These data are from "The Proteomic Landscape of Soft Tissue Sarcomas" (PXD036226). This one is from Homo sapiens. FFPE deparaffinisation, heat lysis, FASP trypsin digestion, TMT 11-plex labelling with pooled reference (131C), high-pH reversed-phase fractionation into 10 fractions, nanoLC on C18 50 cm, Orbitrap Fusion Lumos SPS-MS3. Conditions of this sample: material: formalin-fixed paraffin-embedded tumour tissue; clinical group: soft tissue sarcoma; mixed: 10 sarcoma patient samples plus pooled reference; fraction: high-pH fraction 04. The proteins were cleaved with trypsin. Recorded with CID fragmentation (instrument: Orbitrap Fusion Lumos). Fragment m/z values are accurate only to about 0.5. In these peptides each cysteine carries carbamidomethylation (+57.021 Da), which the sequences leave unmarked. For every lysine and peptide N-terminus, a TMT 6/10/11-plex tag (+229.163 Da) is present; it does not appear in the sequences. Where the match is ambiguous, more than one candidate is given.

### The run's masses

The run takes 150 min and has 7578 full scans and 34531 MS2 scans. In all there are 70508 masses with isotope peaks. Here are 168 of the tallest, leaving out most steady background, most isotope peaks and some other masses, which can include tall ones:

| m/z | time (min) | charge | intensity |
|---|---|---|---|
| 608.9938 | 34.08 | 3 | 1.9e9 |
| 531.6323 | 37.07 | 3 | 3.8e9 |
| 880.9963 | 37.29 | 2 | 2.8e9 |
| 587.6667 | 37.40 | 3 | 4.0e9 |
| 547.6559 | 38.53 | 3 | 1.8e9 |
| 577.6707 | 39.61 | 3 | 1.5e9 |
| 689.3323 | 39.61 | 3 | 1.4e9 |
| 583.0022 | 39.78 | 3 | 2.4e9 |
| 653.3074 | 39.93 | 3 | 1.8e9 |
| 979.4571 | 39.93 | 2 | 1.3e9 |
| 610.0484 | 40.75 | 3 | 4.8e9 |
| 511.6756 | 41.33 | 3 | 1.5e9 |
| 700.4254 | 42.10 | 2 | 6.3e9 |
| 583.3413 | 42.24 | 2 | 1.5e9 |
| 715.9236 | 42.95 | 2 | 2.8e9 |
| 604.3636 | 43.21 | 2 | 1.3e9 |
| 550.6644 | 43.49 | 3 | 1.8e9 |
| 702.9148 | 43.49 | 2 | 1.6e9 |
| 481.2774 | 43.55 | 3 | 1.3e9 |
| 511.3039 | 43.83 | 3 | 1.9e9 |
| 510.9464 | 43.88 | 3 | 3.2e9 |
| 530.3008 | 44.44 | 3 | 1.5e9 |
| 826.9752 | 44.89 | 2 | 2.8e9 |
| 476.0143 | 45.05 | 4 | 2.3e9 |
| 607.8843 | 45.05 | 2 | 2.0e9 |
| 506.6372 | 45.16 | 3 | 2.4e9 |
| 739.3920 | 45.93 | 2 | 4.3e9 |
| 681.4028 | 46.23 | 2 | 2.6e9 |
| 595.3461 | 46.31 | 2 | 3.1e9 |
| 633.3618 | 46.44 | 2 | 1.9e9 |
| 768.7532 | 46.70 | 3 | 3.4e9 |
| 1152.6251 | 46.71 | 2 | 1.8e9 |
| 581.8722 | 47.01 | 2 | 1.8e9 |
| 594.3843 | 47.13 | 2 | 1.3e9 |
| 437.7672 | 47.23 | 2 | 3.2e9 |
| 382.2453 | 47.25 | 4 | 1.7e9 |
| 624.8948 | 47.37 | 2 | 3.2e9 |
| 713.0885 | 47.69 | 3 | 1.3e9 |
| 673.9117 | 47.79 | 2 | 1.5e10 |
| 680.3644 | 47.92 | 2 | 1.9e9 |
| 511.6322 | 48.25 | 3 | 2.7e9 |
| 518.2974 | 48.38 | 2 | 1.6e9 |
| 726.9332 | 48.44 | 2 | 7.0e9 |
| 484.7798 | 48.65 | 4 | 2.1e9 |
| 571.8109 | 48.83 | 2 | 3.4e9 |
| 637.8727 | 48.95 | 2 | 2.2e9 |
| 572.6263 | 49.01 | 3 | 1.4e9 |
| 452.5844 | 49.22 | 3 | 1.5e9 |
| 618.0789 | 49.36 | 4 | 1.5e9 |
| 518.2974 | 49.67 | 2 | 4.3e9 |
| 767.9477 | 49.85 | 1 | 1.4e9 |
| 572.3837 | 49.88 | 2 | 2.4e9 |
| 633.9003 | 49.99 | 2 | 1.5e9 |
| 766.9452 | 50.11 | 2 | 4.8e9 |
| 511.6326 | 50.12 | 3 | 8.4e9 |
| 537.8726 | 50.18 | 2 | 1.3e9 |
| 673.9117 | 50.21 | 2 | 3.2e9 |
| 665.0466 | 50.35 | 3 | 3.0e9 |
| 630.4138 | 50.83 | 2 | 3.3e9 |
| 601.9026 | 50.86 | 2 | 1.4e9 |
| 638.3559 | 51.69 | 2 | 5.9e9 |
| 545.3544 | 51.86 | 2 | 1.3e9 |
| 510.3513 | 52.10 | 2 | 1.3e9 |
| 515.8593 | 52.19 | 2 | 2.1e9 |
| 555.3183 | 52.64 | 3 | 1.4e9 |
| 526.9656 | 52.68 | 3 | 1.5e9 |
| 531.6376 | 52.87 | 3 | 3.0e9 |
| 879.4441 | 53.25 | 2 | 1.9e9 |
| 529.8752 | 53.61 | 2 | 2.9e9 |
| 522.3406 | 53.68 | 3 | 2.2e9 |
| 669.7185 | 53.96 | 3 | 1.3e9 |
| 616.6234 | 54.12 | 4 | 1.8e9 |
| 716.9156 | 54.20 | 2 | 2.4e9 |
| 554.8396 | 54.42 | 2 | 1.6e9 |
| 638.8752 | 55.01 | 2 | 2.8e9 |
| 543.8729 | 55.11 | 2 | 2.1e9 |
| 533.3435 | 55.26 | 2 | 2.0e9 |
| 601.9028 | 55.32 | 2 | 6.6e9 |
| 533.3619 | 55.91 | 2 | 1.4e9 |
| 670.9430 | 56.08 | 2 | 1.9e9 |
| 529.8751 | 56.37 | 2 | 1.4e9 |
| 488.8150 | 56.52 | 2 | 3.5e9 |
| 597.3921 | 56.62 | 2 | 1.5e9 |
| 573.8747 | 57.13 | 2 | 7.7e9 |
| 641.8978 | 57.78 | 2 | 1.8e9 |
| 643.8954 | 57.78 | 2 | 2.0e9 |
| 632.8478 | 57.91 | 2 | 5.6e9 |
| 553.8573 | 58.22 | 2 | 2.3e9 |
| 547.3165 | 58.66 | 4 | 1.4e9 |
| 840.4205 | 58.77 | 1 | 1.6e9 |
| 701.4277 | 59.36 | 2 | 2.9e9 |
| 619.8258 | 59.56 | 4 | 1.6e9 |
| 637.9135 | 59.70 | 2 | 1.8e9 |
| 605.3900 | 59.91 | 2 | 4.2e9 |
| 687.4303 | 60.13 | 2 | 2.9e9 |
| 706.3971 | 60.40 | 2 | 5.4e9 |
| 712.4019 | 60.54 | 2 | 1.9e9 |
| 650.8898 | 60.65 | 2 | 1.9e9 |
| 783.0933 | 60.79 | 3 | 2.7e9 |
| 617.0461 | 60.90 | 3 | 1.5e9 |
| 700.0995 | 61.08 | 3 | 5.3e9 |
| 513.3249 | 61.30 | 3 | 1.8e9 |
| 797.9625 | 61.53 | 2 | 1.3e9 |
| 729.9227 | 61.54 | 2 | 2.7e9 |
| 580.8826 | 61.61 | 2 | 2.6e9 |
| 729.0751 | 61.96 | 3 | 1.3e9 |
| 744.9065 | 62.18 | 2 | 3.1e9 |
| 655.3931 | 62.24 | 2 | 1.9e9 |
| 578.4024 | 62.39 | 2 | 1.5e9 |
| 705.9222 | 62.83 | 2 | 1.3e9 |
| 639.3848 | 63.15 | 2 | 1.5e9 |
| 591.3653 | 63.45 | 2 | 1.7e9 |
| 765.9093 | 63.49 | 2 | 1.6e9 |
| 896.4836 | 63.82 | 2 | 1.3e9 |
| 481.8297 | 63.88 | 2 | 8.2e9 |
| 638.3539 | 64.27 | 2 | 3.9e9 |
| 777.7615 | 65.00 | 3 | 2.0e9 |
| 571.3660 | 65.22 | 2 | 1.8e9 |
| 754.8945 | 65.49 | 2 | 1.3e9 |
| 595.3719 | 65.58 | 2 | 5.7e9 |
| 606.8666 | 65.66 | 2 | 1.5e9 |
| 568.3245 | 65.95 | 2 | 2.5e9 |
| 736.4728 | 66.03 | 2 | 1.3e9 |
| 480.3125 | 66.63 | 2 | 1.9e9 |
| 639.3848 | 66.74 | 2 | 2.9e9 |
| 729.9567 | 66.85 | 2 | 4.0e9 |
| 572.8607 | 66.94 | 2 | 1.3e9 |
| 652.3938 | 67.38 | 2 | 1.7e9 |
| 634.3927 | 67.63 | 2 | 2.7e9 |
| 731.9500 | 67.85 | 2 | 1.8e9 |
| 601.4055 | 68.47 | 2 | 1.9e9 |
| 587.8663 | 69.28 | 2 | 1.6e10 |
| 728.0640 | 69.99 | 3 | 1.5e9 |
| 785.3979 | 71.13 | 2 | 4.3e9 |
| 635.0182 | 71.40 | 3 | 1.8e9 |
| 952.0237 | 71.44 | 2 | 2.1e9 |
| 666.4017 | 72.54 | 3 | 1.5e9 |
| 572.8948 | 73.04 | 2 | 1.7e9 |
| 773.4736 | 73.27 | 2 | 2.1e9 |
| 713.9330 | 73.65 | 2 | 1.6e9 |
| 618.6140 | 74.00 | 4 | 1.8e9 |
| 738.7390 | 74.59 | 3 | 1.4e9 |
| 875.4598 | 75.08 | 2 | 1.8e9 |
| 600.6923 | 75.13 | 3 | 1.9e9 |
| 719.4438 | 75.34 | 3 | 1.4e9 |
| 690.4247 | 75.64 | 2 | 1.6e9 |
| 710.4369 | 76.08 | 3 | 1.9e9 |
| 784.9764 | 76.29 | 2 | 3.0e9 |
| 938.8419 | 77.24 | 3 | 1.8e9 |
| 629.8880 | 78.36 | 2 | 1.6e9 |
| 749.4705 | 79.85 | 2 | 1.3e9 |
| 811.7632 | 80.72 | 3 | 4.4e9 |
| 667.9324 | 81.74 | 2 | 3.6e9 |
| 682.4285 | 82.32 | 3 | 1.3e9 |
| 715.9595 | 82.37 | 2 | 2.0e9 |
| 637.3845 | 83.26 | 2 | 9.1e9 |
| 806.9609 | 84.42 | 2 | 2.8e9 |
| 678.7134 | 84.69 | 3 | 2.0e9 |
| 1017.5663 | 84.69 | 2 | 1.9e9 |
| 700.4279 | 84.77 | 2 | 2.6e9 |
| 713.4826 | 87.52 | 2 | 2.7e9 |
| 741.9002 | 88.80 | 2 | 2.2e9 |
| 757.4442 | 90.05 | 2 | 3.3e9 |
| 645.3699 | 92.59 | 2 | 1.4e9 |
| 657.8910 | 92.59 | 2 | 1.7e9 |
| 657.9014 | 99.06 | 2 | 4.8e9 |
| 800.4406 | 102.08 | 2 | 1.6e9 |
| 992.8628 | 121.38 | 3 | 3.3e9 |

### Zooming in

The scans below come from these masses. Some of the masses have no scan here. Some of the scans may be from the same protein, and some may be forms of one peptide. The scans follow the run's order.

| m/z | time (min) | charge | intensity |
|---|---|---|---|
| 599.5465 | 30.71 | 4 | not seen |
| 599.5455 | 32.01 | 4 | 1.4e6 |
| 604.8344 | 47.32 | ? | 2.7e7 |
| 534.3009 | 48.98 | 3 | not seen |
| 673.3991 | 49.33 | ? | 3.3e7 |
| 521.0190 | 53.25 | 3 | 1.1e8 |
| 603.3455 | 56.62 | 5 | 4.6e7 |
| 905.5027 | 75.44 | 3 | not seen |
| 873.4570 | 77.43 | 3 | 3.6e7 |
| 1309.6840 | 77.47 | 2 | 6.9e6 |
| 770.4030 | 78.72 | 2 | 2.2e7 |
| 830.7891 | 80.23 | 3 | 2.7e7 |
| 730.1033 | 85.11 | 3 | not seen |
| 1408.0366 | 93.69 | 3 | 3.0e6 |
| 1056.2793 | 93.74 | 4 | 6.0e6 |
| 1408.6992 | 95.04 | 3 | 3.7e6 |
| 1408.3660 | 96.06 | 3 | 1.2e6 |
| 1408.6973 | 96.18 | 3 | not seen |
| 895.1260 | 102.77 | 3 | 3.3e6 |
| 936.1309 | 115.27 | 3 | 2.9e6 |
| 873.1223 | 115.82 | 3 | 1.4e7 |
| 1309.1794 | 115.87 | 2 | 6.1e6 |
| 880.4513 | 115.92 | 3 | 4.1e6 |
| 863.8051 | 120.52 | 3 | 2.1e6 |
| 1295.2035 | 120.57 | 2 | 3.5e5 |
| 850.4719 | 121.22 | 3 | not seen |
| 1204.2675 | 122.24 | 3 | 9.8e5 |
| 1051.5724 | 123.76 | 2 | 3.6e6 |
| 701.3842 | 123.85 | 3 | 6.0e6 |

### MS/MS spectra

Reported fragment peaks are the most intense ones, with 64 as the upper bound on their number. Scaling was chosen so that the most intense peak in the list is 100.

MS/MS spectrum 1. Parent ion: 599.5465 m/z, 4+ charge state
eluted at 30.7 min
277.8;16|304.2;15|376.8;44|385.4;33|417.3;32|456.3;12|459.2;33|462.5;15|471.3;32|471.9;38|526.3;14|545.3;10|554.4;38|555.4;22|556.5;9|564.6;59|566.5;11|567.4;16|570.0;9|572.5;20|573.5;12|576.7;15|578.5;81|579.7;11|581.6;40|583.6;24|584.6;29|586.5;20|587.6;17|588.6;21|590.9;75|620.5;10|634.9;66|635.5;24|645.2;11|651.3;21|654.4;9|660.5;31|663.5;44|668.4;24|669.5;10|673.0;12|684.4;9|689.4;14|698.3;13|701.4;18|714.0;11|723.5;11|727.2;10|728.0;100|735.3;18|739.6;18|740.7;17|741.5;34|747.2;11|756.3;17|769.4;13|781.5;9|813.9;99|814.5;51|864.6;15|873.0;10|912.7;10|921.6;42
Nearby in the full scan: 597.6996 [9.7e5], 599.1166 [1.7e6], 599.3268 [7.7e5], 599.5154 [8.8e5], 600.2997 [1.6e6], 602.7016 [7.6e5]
Peak identities: {"304.2": "y2 +ER", "417.3": "y3 +I", "554.4": "y4 +H", "668.4": "y5 +N", "769.4": "y6 +T", "385.4": "y6++", "564.6": "y10++", "376.8": "y10+++", "545.3": "b3 +DVT", "689.4": "b5 +GS", "471.9": "b7++ +PR", "634.9": "b11++", "663.5": "b12++ +G", "728.0": "b13++ +E", "756.3": "b14++ +G", "813.9": "b15++ +D", "864.6": "b16++ +T", "921.6": "b17++ +N", "660.5": "b18+++ +H", "669.5": "y5 isotope"}
Sequence: DVTGSPRPGGDGEGDTNHIER
Confidence: firm, 99%
Also possible: none in contention
Source protein: Inter-alpha-trypsin inhibitor heavy chain H5 (ITIH5, Q86UX2)

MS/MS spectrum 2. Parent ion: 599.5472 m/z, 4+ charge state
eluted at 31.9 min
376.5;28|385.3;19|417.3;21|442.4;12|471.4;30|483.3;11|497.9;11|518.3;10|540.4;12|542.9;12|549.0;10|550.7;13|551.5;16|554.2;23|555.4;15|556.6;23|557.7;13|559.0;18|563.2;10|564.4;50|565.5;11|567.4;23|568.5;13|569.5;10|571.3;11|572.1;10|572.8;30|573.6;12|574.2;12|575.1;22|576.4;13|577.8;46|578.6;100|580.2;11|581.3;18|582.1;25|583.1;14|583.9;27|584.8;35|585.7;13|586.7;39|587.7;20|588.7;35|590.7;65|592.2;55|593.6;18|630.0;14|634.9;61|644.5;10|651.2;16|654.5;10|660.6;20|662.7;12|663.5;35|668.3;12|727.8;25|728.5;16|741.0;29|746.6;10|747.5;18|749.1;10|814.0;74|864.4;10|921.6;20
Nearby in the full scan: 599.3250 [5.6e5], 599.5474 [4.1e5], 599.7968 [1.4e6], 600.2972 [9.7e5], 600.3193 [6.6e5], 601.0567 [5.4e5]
Same precursor as scan 1. The peaks in common include scan 1's b12++, b15++, b16++, b17++, y3, y4, y5 and y10++.
Peak identities: {"417.3": "y3 +IER", "554.2": "y4 +H", "668.3": "y5 +N", "564.4": "y10++", "549.0": "b9++", "577.8": "b10++ +G", "634.9": "b11++ +D", "663.5": "b12++ +G", "814.0": "b15++ +EGD", "864.4": "b16++ +T", "921.6": "b17++ +N", "727.8": "b13++ or y14++"}
Sequence: DVTGSPRPGGDGEGDTNHIER
Confidence: firm, 99%
Also possible: none in contention
Source protein: Inter-alpha-trypsin inhibitor heavy chain H5 (ITIH5, Q86UX2)

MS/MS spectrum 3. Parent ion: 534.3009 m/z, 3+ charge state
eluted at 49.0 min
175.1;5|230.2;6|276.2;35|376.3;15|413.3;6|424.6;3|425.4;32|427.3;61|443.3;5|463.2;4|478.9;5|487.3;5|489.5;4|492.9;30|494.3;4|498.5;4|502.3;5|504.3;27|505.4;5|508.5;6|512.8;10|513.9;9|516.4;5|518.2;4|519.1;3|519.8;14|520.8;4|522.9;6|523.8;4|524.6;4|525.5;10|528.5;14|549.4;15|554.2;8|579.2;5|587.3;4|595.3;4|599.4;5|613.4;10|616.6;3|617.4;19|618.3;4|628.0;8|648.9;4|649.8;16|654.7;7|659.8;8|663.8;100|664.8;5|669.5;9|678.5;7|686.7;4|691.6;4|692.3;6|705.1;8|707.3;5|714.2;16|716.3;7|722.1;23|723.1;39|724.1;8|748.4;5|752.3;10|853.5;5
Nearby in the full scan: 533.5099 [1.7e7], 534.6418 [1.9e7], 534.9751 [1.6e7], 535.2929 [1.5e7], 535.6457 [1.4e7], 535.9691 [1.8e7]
Peak identities: {"376.3": "y1 +K", "504.3": "y2 +Q", "617.4": "y3 +I", "748.4": "y4 +M", "443.3": "y5++ +H", "587.3": "b3 +EEV", "716.3": "b4 +E", "853.5": "b5 +H", "427.3": "b5++", "492.9": "b6++ +M", "549.4": "b7++ +I", "599.4": "y3-H2O", "528.5": "prec-H2O+++", "505.4": "y2 isotope", "618.3": "y3 isotope"}
Sequence: EEVEHMIQK
Confidence: firm, 98%
Also possible: none in contention
Source protein: Zinc finger protein 346 (ZNF346, Q9UL40)

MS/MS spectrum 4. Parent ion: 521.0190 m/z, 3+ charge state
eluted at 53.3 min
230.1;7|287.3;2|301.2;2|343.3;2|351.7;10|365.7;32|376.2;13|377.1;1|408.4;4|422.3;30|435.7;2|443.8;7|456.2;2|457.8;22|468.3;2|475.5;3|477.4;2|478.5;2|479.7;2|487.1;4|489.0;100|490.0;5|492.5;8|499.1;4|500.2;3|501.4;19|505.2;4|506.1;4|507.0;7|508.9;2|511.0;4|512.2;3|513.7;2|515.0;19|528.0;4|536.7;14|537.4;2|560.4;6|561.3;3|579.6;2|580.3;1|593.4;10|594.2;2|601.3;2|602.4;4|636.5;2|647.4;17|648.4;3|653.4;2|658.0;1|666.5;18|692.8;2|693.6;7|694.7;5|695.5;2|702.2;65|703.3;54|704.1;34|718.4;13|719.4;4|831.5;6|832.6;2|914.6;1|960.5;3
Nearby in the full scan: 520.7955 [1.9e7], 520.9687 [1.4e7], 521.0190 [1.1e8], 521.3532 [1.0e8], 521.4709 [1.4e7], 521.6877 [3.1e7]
Peak identities: {"376.2": "y1 +K", "560.4": "y3 +AL", "647.4": "y4 +S", "718.4": "y5 +A", "831.5": "y6 +L", "365.7": "b2++ +KE(+14.02)", "422.3": "b3++ +L", "914.6": "b4 +A", "457.8": "b4++", "501.4": "b5++ +S", "536.7": "b6++ +A", "593.4": "b7++ +L", "492.5": "b5-H2O++", "515.0": "prec-H2O+++", "377.1": "y1 isotope", "561.3": "y3 isotope", "648.4": "y4 isotope", "719.4": "y5 isotope", "832.6": "y6 isotope"}
Sequence: KE(+14.02)LASALK
Confidence: good, 90%
Also possible: none in contention
Source protein: Annexin A2 (ANXA2, P07355) (or a close relative)

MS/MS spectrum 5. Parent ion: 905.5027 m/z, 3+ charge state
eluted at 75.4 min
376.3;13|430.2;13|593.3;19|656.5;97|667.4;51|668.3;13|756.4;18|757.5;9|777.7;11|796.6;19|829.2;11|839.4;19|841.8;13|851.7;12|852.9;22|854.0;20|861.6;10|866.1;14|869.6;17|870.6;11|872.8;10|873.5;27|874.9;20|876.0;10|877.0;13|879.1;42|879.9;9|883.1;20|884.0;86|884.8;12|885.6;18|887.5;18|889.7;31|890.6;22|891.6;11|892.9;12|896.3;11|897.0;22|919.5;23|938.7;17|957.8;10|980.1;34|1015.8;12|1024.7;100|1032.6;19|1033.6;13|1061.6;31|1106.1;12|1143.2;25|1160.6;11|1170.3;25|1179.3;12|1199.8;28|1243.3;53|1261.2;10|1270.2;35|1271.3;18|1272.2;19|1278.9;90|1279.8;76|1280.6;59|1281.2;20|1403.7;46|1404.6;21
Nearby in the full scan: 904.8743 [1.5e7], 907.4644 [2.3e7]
Peak identities: no assignments
Sequence: unidentified

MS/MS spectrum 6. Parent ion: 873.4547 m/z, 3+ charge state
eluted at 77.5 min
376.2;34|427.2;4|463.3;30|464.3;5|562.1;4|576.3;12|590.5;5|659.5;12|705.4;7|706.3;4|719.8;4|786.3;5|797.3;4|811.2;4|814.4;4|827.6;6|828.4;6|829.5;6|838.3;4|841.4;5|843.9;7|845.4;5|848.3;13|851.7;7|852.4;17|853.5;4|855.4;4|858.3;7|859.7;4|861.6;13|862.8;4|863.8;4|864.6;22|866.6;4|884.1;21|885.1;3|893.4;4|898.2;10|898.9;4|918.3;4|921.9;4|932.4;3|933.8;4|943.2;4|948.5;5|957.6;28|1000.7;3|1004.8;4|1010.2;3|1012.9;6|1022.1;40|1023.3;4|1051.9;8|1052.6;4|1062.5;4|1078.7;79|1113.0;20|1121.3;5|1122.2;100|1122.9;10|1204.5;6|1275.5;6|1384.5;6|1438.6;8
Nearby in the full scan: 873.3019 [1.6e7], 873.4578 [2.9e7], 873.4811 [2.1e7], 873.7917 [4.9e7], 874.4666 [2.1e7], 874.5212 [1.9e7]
Peak identities: {"376.2": "y1 +K", "463.3": "y2 +S", "576.3": "y3 +I", "705.4": "y4 +E", "852.4": "y5 +F", "1052.6": "y7 +EA", "659.5": "b4", "861.6": "b6 +SN(+0.98)", "1204.5": "b9 +SQQ", "1275.5": "b10 +A", "1438.6": "b11 +Y", "719.8": "b11++", "848.3": "b13++ +QE", "884.1": "b14++ +A", "957.6": "b15++ +F", "1022.1": "b16++ +E", "1078.7": "b17++ +I", "1122.2": "b18++ +S", "1113.0": "b18-H2O++", "464.3": "y2 isotope", "706.3": "y4 isotope", "853.5": "y5 isotope"}
Sequence: QTTVSN(+0.98)SQQAYQEAFEISK
Confidence: good, 85%
Also possible: Q(+0.98)TTVSNSQQAYQEAFEISK [speculative, 10%]
Same sequence; the site is what is uncertain.
Source protein: 14-3-3 protein beta/alpha (YWHAB, P31946)

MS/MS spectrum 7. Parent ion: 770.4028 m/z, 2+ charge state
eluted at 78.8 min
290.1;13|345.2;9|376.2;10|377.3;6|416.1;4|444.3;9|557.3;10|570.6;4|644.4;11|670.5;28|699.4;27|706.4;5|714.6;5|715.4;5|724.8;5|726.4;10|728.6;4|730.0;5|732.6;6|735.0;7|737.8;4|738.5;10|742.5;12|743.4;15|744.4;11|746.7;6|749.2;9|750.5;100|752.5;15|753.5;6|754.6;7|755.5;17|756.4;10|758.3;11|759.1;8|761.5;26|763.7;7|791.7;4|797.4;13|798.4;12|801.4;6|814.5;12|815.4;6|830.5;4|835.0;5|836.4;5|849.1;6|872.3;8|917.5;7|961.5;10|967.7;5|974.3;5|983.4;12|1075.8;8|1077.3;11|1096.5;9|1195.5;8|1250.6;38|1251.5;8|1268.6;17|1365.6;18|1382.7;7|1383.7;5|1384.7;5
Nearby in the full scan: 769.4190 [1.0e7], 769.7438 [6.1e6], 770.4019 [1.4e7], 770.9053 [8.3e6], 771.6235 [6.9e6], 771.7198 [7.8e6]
Peak identities: {"290.1": "y2 +N(+0.98)R", "983.4": "y9", "1096.5": "y10 +L", "1195.5": "y11 +V", "345.2": "b1 +D", "444.3": "b2 +V", "557.3": "b3 +L", "644.4": "b4 +S", "743.4": "b5 +V", "814.5": "b6 +A", "961.5": "b7 +F", "1250.6": "b10 +SSD", "1365.6": "b11 +N(+0.98)", "416.1": "a2", "726.4": "y6 or b5-NH3", "761.5": "prec-H2O++", "815.4": "b6 isotope", "1251.5": "b10 isotope"}
Sequence: DVLSVAFSSDN(+0.98)R
Confidence: firm, 99%
Also possible: none in contention
Source protein: Small ribosomal subunit protein RACK1 (RACK1, P63244)

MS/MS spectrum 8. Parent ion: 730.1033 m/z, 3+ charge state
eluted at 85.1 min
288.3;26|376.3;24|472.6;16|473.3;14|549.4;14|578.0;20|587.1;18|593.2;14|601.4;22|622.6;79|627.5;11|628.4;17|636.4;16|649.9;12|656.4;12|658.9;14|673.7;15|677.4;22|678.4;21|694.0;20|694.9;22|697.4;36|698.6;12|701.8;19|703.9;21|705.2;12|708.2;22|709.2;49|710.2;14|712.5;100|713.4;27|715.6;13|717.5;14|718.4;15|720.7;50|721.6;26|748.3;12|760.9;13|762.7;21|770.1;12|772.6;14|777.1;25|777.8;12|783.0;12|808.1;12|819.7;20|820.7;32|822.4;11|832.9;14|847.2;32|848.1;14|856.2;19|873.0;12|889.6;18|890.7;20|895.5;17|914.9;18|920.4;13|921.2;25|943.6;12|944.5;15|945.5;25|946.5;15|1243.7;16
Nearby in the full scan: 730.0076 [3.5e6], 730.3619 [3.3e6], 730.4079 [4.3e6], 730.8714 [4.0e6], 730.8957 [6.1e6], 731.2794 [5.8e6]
Peak identities: {"708.2": "y12++", "944.5": "y16++", "694.0": "b10++", "473.3": "a3", "578.0": "b8-H2O++ or y10-H2O++", "587.1": "y10++ or b8++"}
Sequence: ALSWSELRLTLSRALSR
Confidence: tentative, 45%
Also possible: none in contention
Source protein: Isoform 4 of IQ domain-containing protein N (IQCN, Q9H0B3-4), if the peptide is right

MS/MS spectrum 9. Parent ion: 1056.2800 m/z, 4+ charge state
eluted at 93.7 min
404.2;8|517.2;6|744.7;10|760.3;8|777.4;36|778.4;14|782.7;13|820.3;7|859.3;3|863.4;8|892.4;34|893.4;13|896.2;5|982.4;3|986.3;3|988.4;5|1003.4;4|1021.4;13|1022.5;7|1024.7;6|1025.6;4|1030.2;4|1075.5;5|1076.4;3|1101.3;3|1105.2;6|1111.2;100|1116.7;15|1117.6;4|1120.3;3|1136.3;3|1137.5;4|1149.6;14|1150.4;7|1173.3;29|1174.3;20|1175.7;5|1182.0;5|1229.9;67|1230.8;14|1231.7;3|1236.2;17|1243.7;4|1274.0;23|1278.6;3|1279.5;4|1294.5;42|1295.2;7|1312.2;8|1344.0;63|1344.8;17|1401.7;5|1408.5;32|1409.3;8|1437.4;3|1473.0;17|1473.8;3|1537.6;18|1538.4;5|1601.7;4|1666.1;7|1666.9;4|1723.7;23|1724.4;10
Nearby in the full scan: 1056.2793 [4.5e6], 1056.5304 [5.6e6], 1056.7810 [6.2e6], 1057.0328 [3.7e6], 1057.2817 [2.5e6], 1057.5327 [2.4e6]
Peak identities: {"404.2": "y3 +NDR", "517.2": "y4 +L", "777.4": "y6 +PY", "892.4": "y7 +D", "1021.4": "y8 +E", "1149.6": "y9 +Q", "1278.6": "y10 +E", "1075.5": "b8", "1401.7": "b12", "1116.7": "b17++", "1173.3": "b18++ +I", "1229.9": "b19++ +I", "1294.5": "b20++ +E", "1344.0": "b21++ +V", "1408.5": "b22++ +E", "1473.0": "b23++ +E", "1537.6": "b24++ +E", "1723.7": "b27++ +QED", "1003.4": "y8-H2O", "778.4": "y6 isotope", "893.4": "y7 isotope", "1022.5": "y8 isotope", "1076.4": "b8 isotope", "1150.4": "y9 isotope"}
Sequence: SQETGDLDVGGLQETDKIIEVEEEQEDPYLNDR
Confidence: firm, 99%
Also possible: none in contention
Source protein: Fibulin-1 (FBLN1, P23142)

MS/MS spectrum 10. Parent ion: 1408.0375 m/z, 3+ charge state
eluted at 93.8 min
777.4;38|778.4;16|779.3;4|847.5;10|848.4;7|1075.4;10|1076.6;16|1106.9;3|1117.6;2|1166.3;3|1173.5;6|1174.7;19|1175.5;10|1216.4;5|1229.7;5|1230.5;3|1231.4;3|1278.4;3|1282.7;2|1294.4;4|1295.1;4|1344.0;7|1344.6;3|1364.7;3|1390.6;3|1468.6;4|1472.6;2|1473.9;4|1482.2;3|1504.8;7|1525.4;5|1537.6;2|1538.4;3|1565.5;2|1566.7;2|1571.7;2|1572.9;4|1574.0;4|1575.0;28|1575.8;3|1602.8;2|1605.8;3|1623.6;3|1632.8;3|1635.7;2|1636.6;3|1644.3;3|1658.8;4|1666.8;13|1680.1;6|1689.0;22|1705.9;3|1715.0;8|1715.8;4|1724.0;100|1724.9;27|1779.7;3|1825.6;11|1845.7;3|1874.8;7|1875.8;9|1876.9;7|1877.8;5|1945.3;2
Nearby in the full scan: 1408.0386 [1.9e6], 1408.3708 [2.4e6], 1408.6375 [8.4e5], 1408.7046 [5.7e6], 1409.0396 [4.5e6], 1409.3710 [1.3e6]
Same neutral mass as scan 9, at another charge and at about the same time. Recurring here: scan 9's b8, b19++ and y6.
Peak identities: {"777.4": "y6", "1635.7": "y13", "1174.7": "y17++", "1282.7": "y19++ +TD", "847.5": "b6", "1075.4": "b8 +LD", "1658.8": "b14", "1874.8": "b16 +TD", "1229.7": "b19++ +KII", "1390.6": "y11-NH3", "778.4": "y6 isotope", "848.4": "b6 isotope", "1875.8": "b16 isotope"}
Sequence: SQETGDLDVGGLQETDKIIEVEEEQEDPYLNDR
Confidence: good, 90%
Also possible: none in contention
Source protein: Fibulin-1 (FBLN1, P23142)

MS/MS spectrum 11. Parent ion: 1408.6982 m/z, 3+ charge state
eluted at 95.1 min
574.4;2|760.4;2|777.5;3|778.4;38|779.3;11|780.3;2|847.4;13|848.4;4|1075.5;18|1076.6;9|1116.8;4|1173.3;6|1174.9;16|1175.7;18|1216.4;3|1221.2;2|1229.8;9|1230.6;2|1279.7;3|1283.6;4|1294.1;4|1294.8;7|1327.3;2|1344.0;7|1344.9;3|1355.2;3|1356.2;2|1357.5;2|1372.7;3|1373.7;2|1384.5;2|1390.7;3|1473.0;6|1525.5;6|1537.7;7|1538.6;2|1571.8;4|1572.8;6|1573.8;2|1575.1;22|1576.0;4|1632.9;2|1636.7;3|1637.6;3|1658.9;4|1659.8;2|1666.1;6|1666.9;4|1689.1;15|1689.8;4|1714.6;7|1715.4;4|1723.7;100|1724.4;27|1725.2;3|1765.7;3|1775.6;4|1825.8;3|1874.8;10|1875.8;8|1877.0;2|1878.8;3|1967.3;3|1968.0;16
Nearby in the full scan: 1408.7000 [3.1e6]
Peak identities: {"778.4": "y6", "1279.7": "y10", "1537.7": "y12 +EE", "1636.7": "y13 +V", "1878.8": "y15 +IE", "1174.9": "y17++ +KI", "1575.1": "y25++", "1689.1": "y27++ +LD", "574.4": "b3 +SQE", "847.4": "b6 +TGD", "1075.5": "b8 +LD", "1658.9": "b14", "1874.8": "b16 +TD", "1116.8": "b17++ +K", "1173.3": "b18++ +I", "1229.8": "b19++ +I", "1473.0": "b23++", "1666.1": "b26++ +EQE", "1723.7": "b27++ +D", "760.4": "y6-H2O", "779.3": "y6 isotope", "848.4": "b6 isotope", "1076.6": "b8 isotope", "1538.6": "y12 isotope", "1637.6": "y13 isotope", "1659.8": "b14 isotope", "1875.8": "b16 isotope"}
Sequence: SQETGDLDVGGLQETDKIIEVEEEQEDPYLN(+0.98)DR selected as M+1
Confidence: tentative, 40%
Also possible: SQETGDLDVGGLQ(+0.98)ETDKIIEVEEEQEDPYLN(+0.98)DR [speculative, 25%]; SQETGDLDVGGLQETDKIIEVEEEQ(+0.98)EDPYLN(+0.98)DR [speculative, 5%]
Source protein: Fibulin-1 (FBLN1, P23142), if the peptide is right

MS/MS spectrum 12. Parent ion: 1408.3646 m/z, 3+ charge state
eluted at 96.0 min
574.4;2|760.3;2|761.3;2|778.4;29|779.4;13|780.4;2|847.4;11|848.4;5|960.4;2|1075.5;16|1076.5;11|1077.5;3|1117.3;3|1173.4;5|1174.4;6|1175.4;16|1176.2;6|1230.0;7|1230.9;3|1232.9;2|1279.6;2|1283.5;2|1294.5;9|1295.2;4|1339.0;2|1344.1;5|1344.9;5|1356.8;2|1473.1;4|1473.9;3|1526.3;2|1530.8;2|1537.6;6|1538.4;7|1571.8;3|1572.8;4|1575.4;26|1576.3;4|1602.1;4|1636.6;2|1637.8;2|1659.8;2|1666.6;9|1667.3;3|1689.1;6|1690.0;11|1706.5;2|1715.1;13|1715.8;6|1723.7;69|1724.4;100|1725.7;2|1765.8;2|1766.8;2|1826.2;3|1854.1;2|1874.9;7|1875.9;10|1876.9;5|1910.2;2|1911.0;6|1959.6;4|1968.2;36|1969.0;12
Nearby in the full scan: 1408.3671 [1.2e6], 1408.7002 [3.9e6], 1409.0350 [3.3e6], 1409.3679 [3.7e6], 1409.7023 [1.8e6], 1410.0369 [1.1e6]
Relative to scan 9, this peptide measures about 0.98 Da heavier. The peaks in common include scan 9's b8, b20++ and b27++.
Peak identities: {"778.4": "y6", "1279.6": "y10", "1537.6": "y12 +EE", "1636.6": "y13 +V", "1175.4": "y17++", "1689.1": "y27++", "574.4": "b3 +SQE", "847.4": "b6 +TGD", "960.4": "b7 +L", "1075.5": "b8 +D", "1174.4": "b9 +V", "1874.9": "b16", "1294.5": "b20++", "1723.7": "b27++", "1715.1": "b27-NH3++", "779.4": "y6 isotope", "848.4": "b6 isotope", "1076.5": "b8 isotope", "1637.8": "y13 isotope"}
Sequence: SQETGDLDVGGLQETDKIIEVEEEQEDPYLN(+0.98)DR
Confidence: fair, 75%
Also possible: SQETGDLDVGGLQETDKIIEVEEEQ(+0.98)EDPYLNDR [speculative, 5%]
Same sequence; the site is what is uncertain.
Source protein: Fibulin-1 (FBLN1, P23142), if the peptide is right

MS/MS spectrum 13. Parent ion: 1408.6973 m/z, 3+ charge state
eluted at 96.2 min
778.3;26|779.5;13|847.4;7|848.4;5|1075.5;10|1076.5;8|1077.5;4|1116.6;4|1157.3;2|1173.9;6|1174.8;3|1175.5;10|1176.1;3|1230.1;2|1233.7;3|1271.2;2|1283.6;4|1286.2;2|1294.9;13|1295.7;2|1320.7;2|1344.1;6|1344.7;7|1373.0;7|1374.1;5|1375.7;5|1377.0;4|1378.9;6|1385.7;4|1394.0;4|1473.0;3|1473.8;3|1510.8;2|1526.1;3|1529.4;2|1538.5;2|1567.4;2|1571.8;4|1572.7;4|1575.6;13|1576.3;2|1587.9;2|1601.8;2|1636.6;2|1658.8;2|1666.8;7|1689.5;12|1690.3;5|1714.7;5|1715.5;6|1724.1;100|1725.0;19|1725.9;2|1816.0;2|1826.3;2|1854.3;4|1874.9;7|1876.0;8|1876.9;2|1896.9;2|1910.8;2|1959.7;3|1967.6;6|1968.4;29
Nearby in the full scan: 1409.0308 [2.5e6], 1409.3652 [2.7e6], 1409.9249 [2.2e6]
Peak identities: {"778.3": "y6", "1538.5": "y12", "1175.5": "y17++", "1283.6": "y19++ +TD", "1575.6": "y25++", "1689.5": "y27++ +LD", "847.4": "b6", "1075.5": "b8 +LD", "1658.8": "b14", "1874.9": "b16 +TD", "1116.6": "b17++ +K", "1473.0": "b23++", "1724.1": "b27++", "1968.4": "b31++", "779.5": "y6 isotope", "848.4": "b6 isotope", "1076.5": "b8 isotope", "1876.0": "b16 isotope"}
Sequence: SQETGDLDVGGLQETDKIIEVEEEQ(+0.98)EDPYLN(+0.98)DR
Confidence: tentative, 40%
Also possible: none in contention
Source protein: Fibulin-1 (FBLN1, P23142), if the peptide is right

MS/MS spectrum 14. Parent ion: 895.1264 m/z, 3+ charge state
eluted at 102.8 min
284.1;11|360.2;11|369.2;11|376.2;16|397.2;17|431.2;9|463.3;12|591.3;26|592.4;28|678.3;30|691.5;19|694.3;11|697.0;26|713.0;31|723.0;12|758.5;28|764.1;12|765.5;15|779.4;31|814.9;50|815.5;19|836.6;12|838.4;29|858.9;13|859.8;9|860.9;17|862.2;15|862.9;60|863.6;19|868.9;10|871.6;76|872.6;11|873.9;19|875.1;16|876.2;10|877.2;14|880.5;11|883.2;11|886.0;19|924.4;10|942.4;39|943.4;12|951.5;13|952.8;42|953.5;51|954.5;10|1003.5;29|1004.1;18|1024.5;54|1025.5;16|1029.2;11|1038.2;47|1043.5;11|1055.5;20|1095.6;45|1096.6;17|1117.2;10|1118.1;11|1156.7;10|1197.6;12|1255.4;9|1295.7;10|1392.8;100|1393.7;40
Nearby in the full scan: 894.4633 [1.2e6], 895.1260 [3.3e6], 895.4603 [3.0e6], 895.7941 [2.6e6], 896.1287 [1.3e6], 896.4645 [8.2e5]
Peak identities: {"360.2": "y3 +GQR", "431.2": "y4 +A", "591.3": "y5 +C", "678.3": "y6 +S", "779.4": "y7 +T", "942.4": "y8 +Y", "1055.5": "y9 +L", "1043.5": "b8", "1156.7": "b9 +L", "723.0": "b11++ +QC", "758.5": "b12++ +A", "814.9": "b13++ +L", "871.6": "b14++ +L", "952.8": "b15++ +Y", "1003.5": "b16++ +T", "1255.4": "b21++", "924.4": "y8-H2O", "691.5": "y12-H2O++", "1038.2": "b17-H2O++", "1118.1": "b18-H2O++", "943.4": "y8 isotope"}
Sequence: LNEESGALLQCALLYTSCAGQR
Confidence: firm, 99%
Also possible: none in contention
Source protein: Protein transport protein Sec24C (SEC24C, P53992)

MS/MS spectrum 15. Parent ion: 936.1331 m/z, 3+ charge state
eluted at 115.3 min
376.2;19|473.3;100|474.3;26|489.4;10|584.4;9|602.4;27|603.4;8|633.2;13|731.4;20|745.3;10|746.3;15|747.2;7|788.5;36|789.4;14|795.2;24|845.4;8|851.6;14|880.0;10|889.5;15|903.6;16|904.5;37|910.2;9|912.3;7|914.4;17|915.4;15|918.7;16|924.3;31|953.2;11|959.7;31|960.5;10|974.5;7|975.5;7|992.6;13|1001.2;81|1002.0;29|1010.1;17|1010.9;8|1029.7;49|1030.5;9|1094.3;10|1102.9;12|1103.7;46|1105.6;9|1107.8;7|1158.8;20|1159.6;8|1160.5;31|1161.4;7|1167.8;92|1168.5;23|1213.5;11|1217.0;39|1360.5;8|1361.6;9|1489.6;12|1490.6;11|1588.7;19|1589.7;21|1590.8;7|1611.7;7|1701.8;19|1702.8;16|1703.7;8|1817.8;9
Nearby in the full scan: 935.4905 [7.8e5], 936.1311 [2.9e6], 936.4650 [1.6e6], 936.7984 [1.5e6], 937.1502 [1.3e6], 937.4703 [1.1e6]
Peak identities: {"376.2": "y1 +K", "473.3": "y2 +P", "602.4": "y3 +E", "731.4": "y4 +E", "788.5": "y5 +G", "889.5": "y6 +T", "1105.6": "y8 +DT", "912.3": "b5", "1213.5": "b8 +GDE", "1360.5": "b9 +F", "1489.6": "b10 +E", "745.3": "b10++", "1588.7": "b11 +V", "795.2": "b11++", "1701.8": "b12 +L", "851.6": "b12++", "959.7": "b14++ +DT", "1010.1": "b15++ +T", "1102.9": "b17++ +GE", "1167.8": "b18++ +E", "584.4": "y3-H2O", "1001.2": "b15-H2O++", "1029.7": "b16-H2O++", "1094.3": "b17-H2O++", "1158.8": "y18++ or b18-H2O++", "474.3": "y2 isotope", "603.4": "y3 isotope", "789.4": "y5 isotope", "1361.6": "b9 isotope", "1490.6": "b10 isotope", "1589.7": "b11 isotope", "1702.8": "b12 isotope"}
Sequence: LFCDFGDEFEVLDTTGEEPK
Confidence: firm, 99%
Also possible: none in contention
Source protein: Ubiquitin-like modifier-activating enzyme 6 (UBA6, A0AVT1)

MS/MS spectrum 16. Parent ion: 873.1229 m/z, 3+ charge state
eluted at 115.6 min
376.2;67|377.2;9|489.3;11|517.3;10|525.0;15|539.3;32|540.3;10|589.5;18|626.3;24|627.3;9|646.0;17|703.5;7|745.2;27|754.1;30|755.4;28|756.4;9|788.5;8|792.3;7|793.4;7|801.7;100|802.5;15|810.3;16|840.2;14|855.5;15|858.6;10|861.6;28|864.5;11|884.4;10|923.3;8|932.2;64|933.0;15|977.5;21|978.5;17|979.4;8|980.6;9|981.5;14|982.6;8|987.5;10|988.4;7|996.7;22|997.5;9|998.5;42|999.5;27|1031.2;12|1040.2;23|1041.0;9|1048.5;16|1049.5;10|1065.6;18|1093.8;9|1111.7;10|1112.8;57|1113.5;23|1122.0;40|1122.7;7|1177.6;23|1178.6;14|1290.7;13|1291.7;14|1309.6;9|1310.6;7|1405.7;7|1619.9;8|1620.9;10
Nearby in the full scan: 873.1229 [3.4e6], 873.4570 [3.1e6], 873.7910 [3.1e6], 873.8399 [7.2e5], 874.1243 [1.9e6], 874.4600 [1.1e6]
Peak identities: {"376.2": "y1 +K", "539.3": "y2 +Y", "626.3": "y3 +S", "755.4": "y4 +E", "884.4": "y5 +E", "998.5": "y6 +N", "1111.7": "y7 +L", "793.4": "b5", "864.5": "b6 +A", "1048.5": "b8 +IA", "1177.6": "b9 +E", "589.5": "b9++", "1290.7": "b10 +L", "646.0": "b10++", "1405.7": "b11 +D", "703.5": "b11++", "754.1": "b12++ +T", "1619.9": "b13 +L", "810.3": "b13++", "932.2": "b15++ +NE", "996.7": "b16++ +E", "1040.2": "b17++ +S", "1122.0": "b18++ +Y", "981.5": "y6-NH3", "1309.6": "y9-H2O", "801.7": "b13-H2O++", "858.6": "b14-H2O++", "987.5": "b16-H2O++", "1031.2": "b17-H2O++", "1112.8": "b18-H2O++", "977.5": "b7 or y15++", "377.2": "y1 isotope", "540.3": "y2 isotope", "627.3": "y3 isotope", "756.4": "y4 isotope", "982.6": "y6-NH3 isotope", "999.5": "y6 isotope", "1049.5": "b8 isotope", "1178.6": "b9 isotope"}
Sequence: TAFDEAIAELDTLNEESYK
Confidence: firm, 99%
Also possible: none in contention
Source protein: 14-3-3 protein beta/alpha (YWHAB, P31946)

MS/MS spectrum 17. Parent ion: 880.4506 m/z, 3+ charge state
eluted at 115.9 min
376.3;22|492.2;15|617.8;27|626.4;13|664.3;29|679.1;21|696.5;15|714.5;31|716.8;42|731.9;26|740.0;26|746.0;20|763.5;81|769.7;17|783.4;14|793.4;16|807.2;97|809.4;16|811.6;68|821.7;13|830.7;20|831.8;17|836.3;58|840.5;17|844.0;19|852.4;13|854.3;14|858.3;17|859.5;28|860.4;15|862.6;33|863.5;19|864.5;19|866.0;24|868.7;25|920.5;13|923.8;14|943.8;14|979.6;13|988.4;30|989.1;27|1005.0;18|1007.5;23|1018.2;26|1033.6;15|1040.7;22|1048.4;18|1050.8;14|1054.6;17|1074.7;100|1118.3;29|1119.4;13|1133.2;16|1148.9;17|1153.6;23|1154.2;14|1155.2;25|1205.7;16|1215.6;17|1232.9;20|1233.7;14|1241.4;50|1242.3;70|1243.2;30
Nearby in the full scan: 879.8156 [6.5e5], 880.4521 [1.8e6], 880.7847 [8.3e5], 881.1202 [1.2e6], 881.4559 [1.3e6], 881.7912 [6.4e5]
Peak identities: {"376.3": "y1 +K", "626.4": "y3 +SY", "731.9": "y10++", "988.4": "y15++", "1155.2": "y18++ +AFD", "664.3": "b4", "793.4": "b5 +E", "1048.4": "b8 +AIA", "1007.5": "b16++"}
Sequence: TAFDEAIAELDTLNEESYK plus a sodium ion in place of a proton (+21.982 Da), site not determined
Confidence: tentative, 40%
Also possible: none in contention
Source protein: 14-3-3 protein beta/alpha (YWHAB, P31946), if the peptide is right

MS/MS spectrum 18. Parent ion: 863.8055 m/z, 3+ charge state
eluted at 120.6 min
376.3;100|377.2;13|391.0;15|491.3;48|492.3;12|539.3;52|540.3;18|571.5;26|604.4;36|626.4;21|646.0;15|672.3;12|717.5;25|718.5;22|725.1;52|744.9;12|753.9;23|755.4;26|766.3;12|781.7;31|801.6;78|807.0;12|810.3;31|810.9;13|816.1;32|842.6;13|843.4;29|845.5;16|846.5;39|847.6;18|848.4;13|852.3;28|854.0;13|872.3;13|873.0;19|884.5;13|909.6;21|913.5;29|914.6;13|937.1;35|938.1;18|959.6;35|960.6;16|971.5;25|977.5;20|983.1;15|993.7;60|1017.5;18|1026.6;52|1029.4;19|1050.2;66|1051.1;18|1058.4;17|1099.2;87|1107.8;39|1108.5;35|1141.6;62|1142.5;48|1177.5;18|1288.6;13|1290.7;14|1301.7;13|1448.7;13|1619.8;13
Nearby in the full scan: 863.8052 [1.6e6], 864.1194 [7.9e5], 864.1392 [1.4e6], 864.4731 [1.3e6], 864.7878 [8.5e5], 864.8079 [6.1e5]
Peak identities: {"376.3": "y1 +K", "491.3": "y2 +D", "604.4": "y3 +L", "717.5": "y4 +L", "846.5": "y5 +E", "959.6": "y6 +L", "1288.6": "y9 +N(+0.98)DV", "1448.7": "y10 +C", "725.1": "y10++", "781.7": "y11++ +I", "672.3": "b4", "913.5": "b6 +LQ", "1141.6": "b8 +DI", "1301.7": "b9 +C", "766.3": "b11++ +N(+0.98)D", "816.1": "b12++ +V", "937.1": "b14++ +LE", "993.7": "b15++ +L", "1050.2": "b16++ +L", "1107.8": "b17++ +D", "807.0": "b12-H2O++", "377.2": "y1 isotope", "492.3": "y2 isotope", "847.6": "y5 isotope", "914.6": "b6 isotope", "960.6": "y6 isotope", "1142.5": "b8 isotope"}
Sequence: IEAELQDICN(+0.98)DVLELLDK
Confidence: good, 90%
Also possible: none in contention
Source protein: 14-3-3 protein beta/alpha (YWHAB, P31946)

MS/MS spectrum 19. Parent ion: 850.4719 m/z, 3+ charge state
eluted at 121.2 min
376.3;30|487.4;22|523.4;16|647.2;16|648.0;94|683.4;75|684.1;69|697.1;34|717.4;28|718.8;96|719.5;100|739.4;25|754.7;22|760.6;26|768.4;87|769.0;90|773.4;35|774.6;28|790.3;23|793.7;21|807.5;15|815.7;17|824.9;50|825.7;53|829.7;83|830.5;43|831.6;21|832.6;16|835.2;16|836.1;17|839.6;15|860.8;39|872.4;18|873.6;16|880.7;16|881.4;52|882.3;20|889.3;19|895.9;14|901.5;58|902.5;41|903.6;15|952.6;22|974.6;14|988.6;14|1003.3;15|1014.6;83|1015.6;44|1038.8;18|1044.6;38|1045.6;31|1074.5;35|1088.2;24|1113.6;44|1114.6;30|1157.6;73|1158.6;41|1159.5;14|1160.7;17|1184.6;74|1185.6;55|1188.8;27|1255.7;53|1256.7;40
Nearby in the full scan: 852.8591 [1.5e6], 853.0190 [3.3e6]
Peak identities: {"717.4": "y6", "830.5": "y7 +I", "901.5": "y8 +A", "1014.6": "y9 +I", "1113.6": "y10 +V", "1184.6": "y11 +A", "1255.7": "y12 +A", "697.1": "y13++ +H", "889.3": "y17++", "773.4": "b5", "487.4": "b7++ +EA", "1044.6": "b8 +A", "1157.6": "b9 +L", "648.0": "b10++ +H", "683.4": "b11++ +A", "718.8": "b12++ +A", "768.4": "b13++ +V", "860.8": "b15++ +IA", "1038.8": "b18++ +INE", "1074.5": "b19++ +A", "815.7": "y16-H2O++", "824.9": "b14++ or y16++", "831.6": "y7 isotope", "1015.6": "y9 isotope", "1045.6": "b8 isotope", "1114.6": "y10 isotope", "1158.6": "b9 isotope", "1185.6": "y11 isotope", "1256.7": "y12 isotope"}
Sequence: ELSVDEAALHAAVIAINEAIDR
Confidence: firm, 99%
Also possible: none in contention
Source protein: Ras GTPase-activating-like protein IQGAP1 (IQGAP1, P46940)

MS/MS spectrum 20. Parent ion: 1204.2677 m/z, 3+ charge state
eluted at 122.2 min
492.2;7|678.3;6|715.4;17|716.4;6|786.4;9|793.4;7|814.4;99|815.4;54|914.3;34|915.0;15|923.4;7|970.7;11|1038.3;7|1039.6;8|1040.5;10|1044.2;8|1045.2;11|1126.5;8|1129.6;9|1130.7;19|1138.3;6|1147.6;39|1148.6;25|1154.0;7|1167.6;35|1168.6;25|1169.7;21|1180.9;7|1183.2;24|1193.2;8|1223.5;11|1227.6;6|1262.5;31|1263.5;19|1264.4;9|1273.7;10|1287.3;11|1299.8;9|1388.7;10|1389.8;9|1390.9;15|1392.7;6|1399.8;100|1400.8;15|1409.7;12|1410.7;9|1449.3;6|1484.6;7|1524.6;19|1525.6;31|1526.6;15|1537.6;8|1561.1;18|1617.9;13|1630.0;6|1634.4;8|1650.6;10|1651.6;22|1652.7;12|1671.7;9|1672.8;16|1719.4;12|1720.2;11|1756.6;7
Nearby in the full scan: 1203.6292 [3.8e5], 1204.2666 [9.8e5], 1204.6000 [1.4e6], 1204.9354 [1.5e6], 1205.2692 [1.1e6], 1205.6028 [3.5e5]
Peak identities: {"492.2": "y4", "678.3": "y6 +GE", "793.4": "y7 +D", "1147.6": "y10 +PQE", "1262.5": "y11 +D", "1524.6": "y13 +DF", "1671.7": "y14 +F", "715.4": "b4", "814.4": "b5 +V", "1039.6": "b7 +PQ", "1167.6": "b8 +Q", "914.3": "b14++", "970.7": "b15++ +L", "1044.2": "b16++ +F", "1129.6": "y10-H2O", "1392.7": "y12-NH3", "786.4": "a5", "1409.7": "y12 or b22++", "716.4": "b4 isotope", "815.4": "b5 isotope", "1148.6": "y10 isotope", "1168.6": "b8 isotope", "1263.5": "y11 isotope"}
Sequence: DIEQVPQQPTYVQALFDFDPQEDGELGFR
Confidence: good, 90%
Also possible: none in contention
Source protein: Growth factor receptor-bound protein 2 (GRB2, P62993)

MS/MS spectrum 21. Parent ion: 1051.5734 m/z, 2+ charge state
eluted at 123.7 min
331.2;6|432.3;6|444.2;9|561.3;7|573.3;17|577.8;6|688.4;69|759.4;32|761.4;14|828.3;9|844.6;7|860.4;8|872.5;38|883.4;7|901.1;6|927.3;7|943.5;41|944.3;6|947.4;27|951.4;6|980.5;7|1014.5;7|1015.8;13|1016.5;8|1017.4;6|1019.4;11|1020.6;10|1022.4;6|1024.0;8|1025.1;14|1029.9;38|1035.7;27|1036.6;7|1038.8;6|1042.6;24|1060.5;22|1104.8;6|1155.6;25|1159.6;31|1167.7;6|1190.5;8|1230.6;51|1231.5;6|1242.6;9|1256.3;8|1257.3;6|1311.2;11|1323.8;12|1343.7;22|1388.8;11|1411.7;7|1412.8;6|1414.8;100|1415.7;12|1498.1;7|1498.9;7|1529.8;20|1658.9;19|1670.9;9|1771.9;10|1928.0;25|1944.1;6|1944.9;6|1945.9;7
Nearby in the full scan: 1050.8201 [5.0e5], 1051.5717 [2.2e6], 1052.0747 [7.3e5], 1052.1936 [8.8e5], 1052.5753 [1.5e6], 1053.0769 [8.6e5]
Peak identities: {"432.3": "y4", "561.3": "y5 +E", "761.4": "y7 +AE", "860.4": "y8 +V", "947.4": "y9 +S", "1060.5": "y10 +L", "1159.6": "y11 +V", "1230.6": "y12 +A", "1343.7": "y13 +I", "1414.8": "y14 +A", "1529.8": "y15 +D", "1658.9": "y16 +E", "1771.9": "y17 +I", "331.2": "b1 +T", "444.2": "b2 +I", "573.3": "b3 +E", "688.4": "b4 +D", "759.4": "b5 +A", "872.5": "b6 +I", "943.5": "b7 +A", "1155.6": "b9 +VL", "1242.6": "b10 +S", "1412.8": "b12 +VA", "1670.9": "b14 +EE", "1928.0": "b17 +AAD", "1323.8": "b11-H2O", "844.6": "a6", "1014.5": "a8", "944.3": "b7 isotope", "1231.5": "y12 isotope", "1415.7": "y14 isotope"}
Sequence: TIEDAIAVLSVAEEAADR
Confidence: firm, 99%
Also possible: none in contention
Source protein: Coiled-coil domain-containing protein 124 (CCDC124, Q96CT7)

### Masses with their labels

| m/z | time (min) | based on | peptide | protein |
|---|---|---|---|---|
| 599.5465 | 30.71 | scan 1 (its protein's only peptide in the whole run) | DVTGSPRPGGDGEGDTNHIER | ITIH5 (rests on one peptide) |
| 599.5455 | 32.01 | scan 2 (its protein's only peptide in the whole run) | DVTGSPRPGGDGEGDTNHIER | ITIH5 (rests on one peptide) |
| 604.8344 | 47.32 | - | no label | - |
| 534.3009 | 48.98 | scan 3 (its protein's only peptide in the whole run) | EEVEHMIQK | ZNF346 (rests on one peptide) |
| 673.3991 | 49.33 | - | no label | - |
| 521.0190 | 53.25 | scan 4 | KE(+14.02)LASALK | ANXA2 (or a close relative) |
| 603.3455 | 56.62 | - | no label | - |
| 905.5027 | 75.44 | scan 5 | no label | - |
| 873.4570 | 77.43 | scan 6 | QTTVSN(+0.98)SQQAYQEAFEISK (site uncertain) | YWHAB |
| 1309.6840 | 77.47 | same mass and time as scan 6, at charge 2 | QTTVSN(+0.98)SQQAYQEAFEISK (site uncertain) | YWHAB |
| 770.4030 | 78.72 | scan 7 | DVLSVAFSSDN(+0.98)R | RACK1 |
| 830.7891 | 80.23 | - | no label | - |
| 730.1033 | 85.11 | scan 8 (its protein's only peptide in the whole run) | ALSWSELRLTLSRALSR (only a guess) | IQCN, if the peptide is right (rests on one peptide) |
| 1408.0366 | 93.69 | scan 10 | SQETGDLDVGGLQETDKIIEVEEEQEDPYLNDR | FBLN1 |
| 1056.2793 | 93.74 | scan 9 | SQETGDLDVGGLQETDKIIEVEEEQEDPYLNDR | FBLN1 |
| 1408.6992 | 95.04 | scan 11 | SQETGDLDVGGLQETDKIIEVEEEQEDPYLN(+0.98)DR selected as M+1 (only a guess) | FBLN1, if the peptide is right |
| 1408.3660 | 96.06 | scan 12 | SQETGDLDVGGLQETDKIIEVEEEQEDPYLN(+0.98)DR (uncertain) | FBLN1, if the peptide is right |
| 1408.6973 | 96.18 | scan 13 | SQETGDLDVGGLQETDKIIEVEEEQ(+0.98)EDPYLN(+0.98)DR (only a guess) | FBLN1, if the peptide is right |
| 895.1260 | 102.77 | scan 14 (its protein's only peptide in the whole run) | LNEESGALLQCALLYTSCAGQR | SEC24C (rests on one peptide) |
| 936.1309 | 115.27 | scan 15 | LFCDFGDEFEVLDTTGEEPK | UBA6 |
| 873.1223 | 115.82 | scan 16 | TAFDEAIAELDTLNEESYK | YWHAB |
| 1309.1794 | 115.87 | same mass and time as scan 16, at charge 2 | TAFDEAIAELDTLNEESYK | YWHAB |
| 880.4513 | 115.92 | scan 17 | TAFDEAIAELDTLNEESYK + a sodium ion in place of a proton (+21.982 Da) (site open) (only a guess) | YWHAB, if the peptide is right |
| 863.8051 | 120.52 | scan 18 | IEAELQDICN(+0.98)DVLELLDK | YWHAB |
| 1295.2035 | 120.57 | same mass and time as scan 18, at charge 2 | IEAELQDICN(+0.98)DVLELLDK | YWHAB |
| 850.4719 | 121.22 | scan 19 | ELSVDEAALHAAVIAINEAIDR | IQGAP1 |
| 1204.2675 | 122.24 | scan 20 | DIEQVPQQPTYVQALFDFDPQEDGELGFR | GRB2 |
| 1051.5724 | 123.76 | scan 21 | TIEDAIAVLSVAEEAADR | CCDC124 |
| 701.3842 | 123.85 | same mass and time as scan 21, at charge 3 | TIEDAIAVLSVAEEAADR | CCDC124 |

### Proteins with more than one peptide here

- Scans 6, 16 and 18: 3 peptides of 14-3-3 protein beta/alpha (YWHAB, P31946). These scans cover residues 88-105, 141-159 and 196-214 of its 246 residues. Scan 17 may belong here too.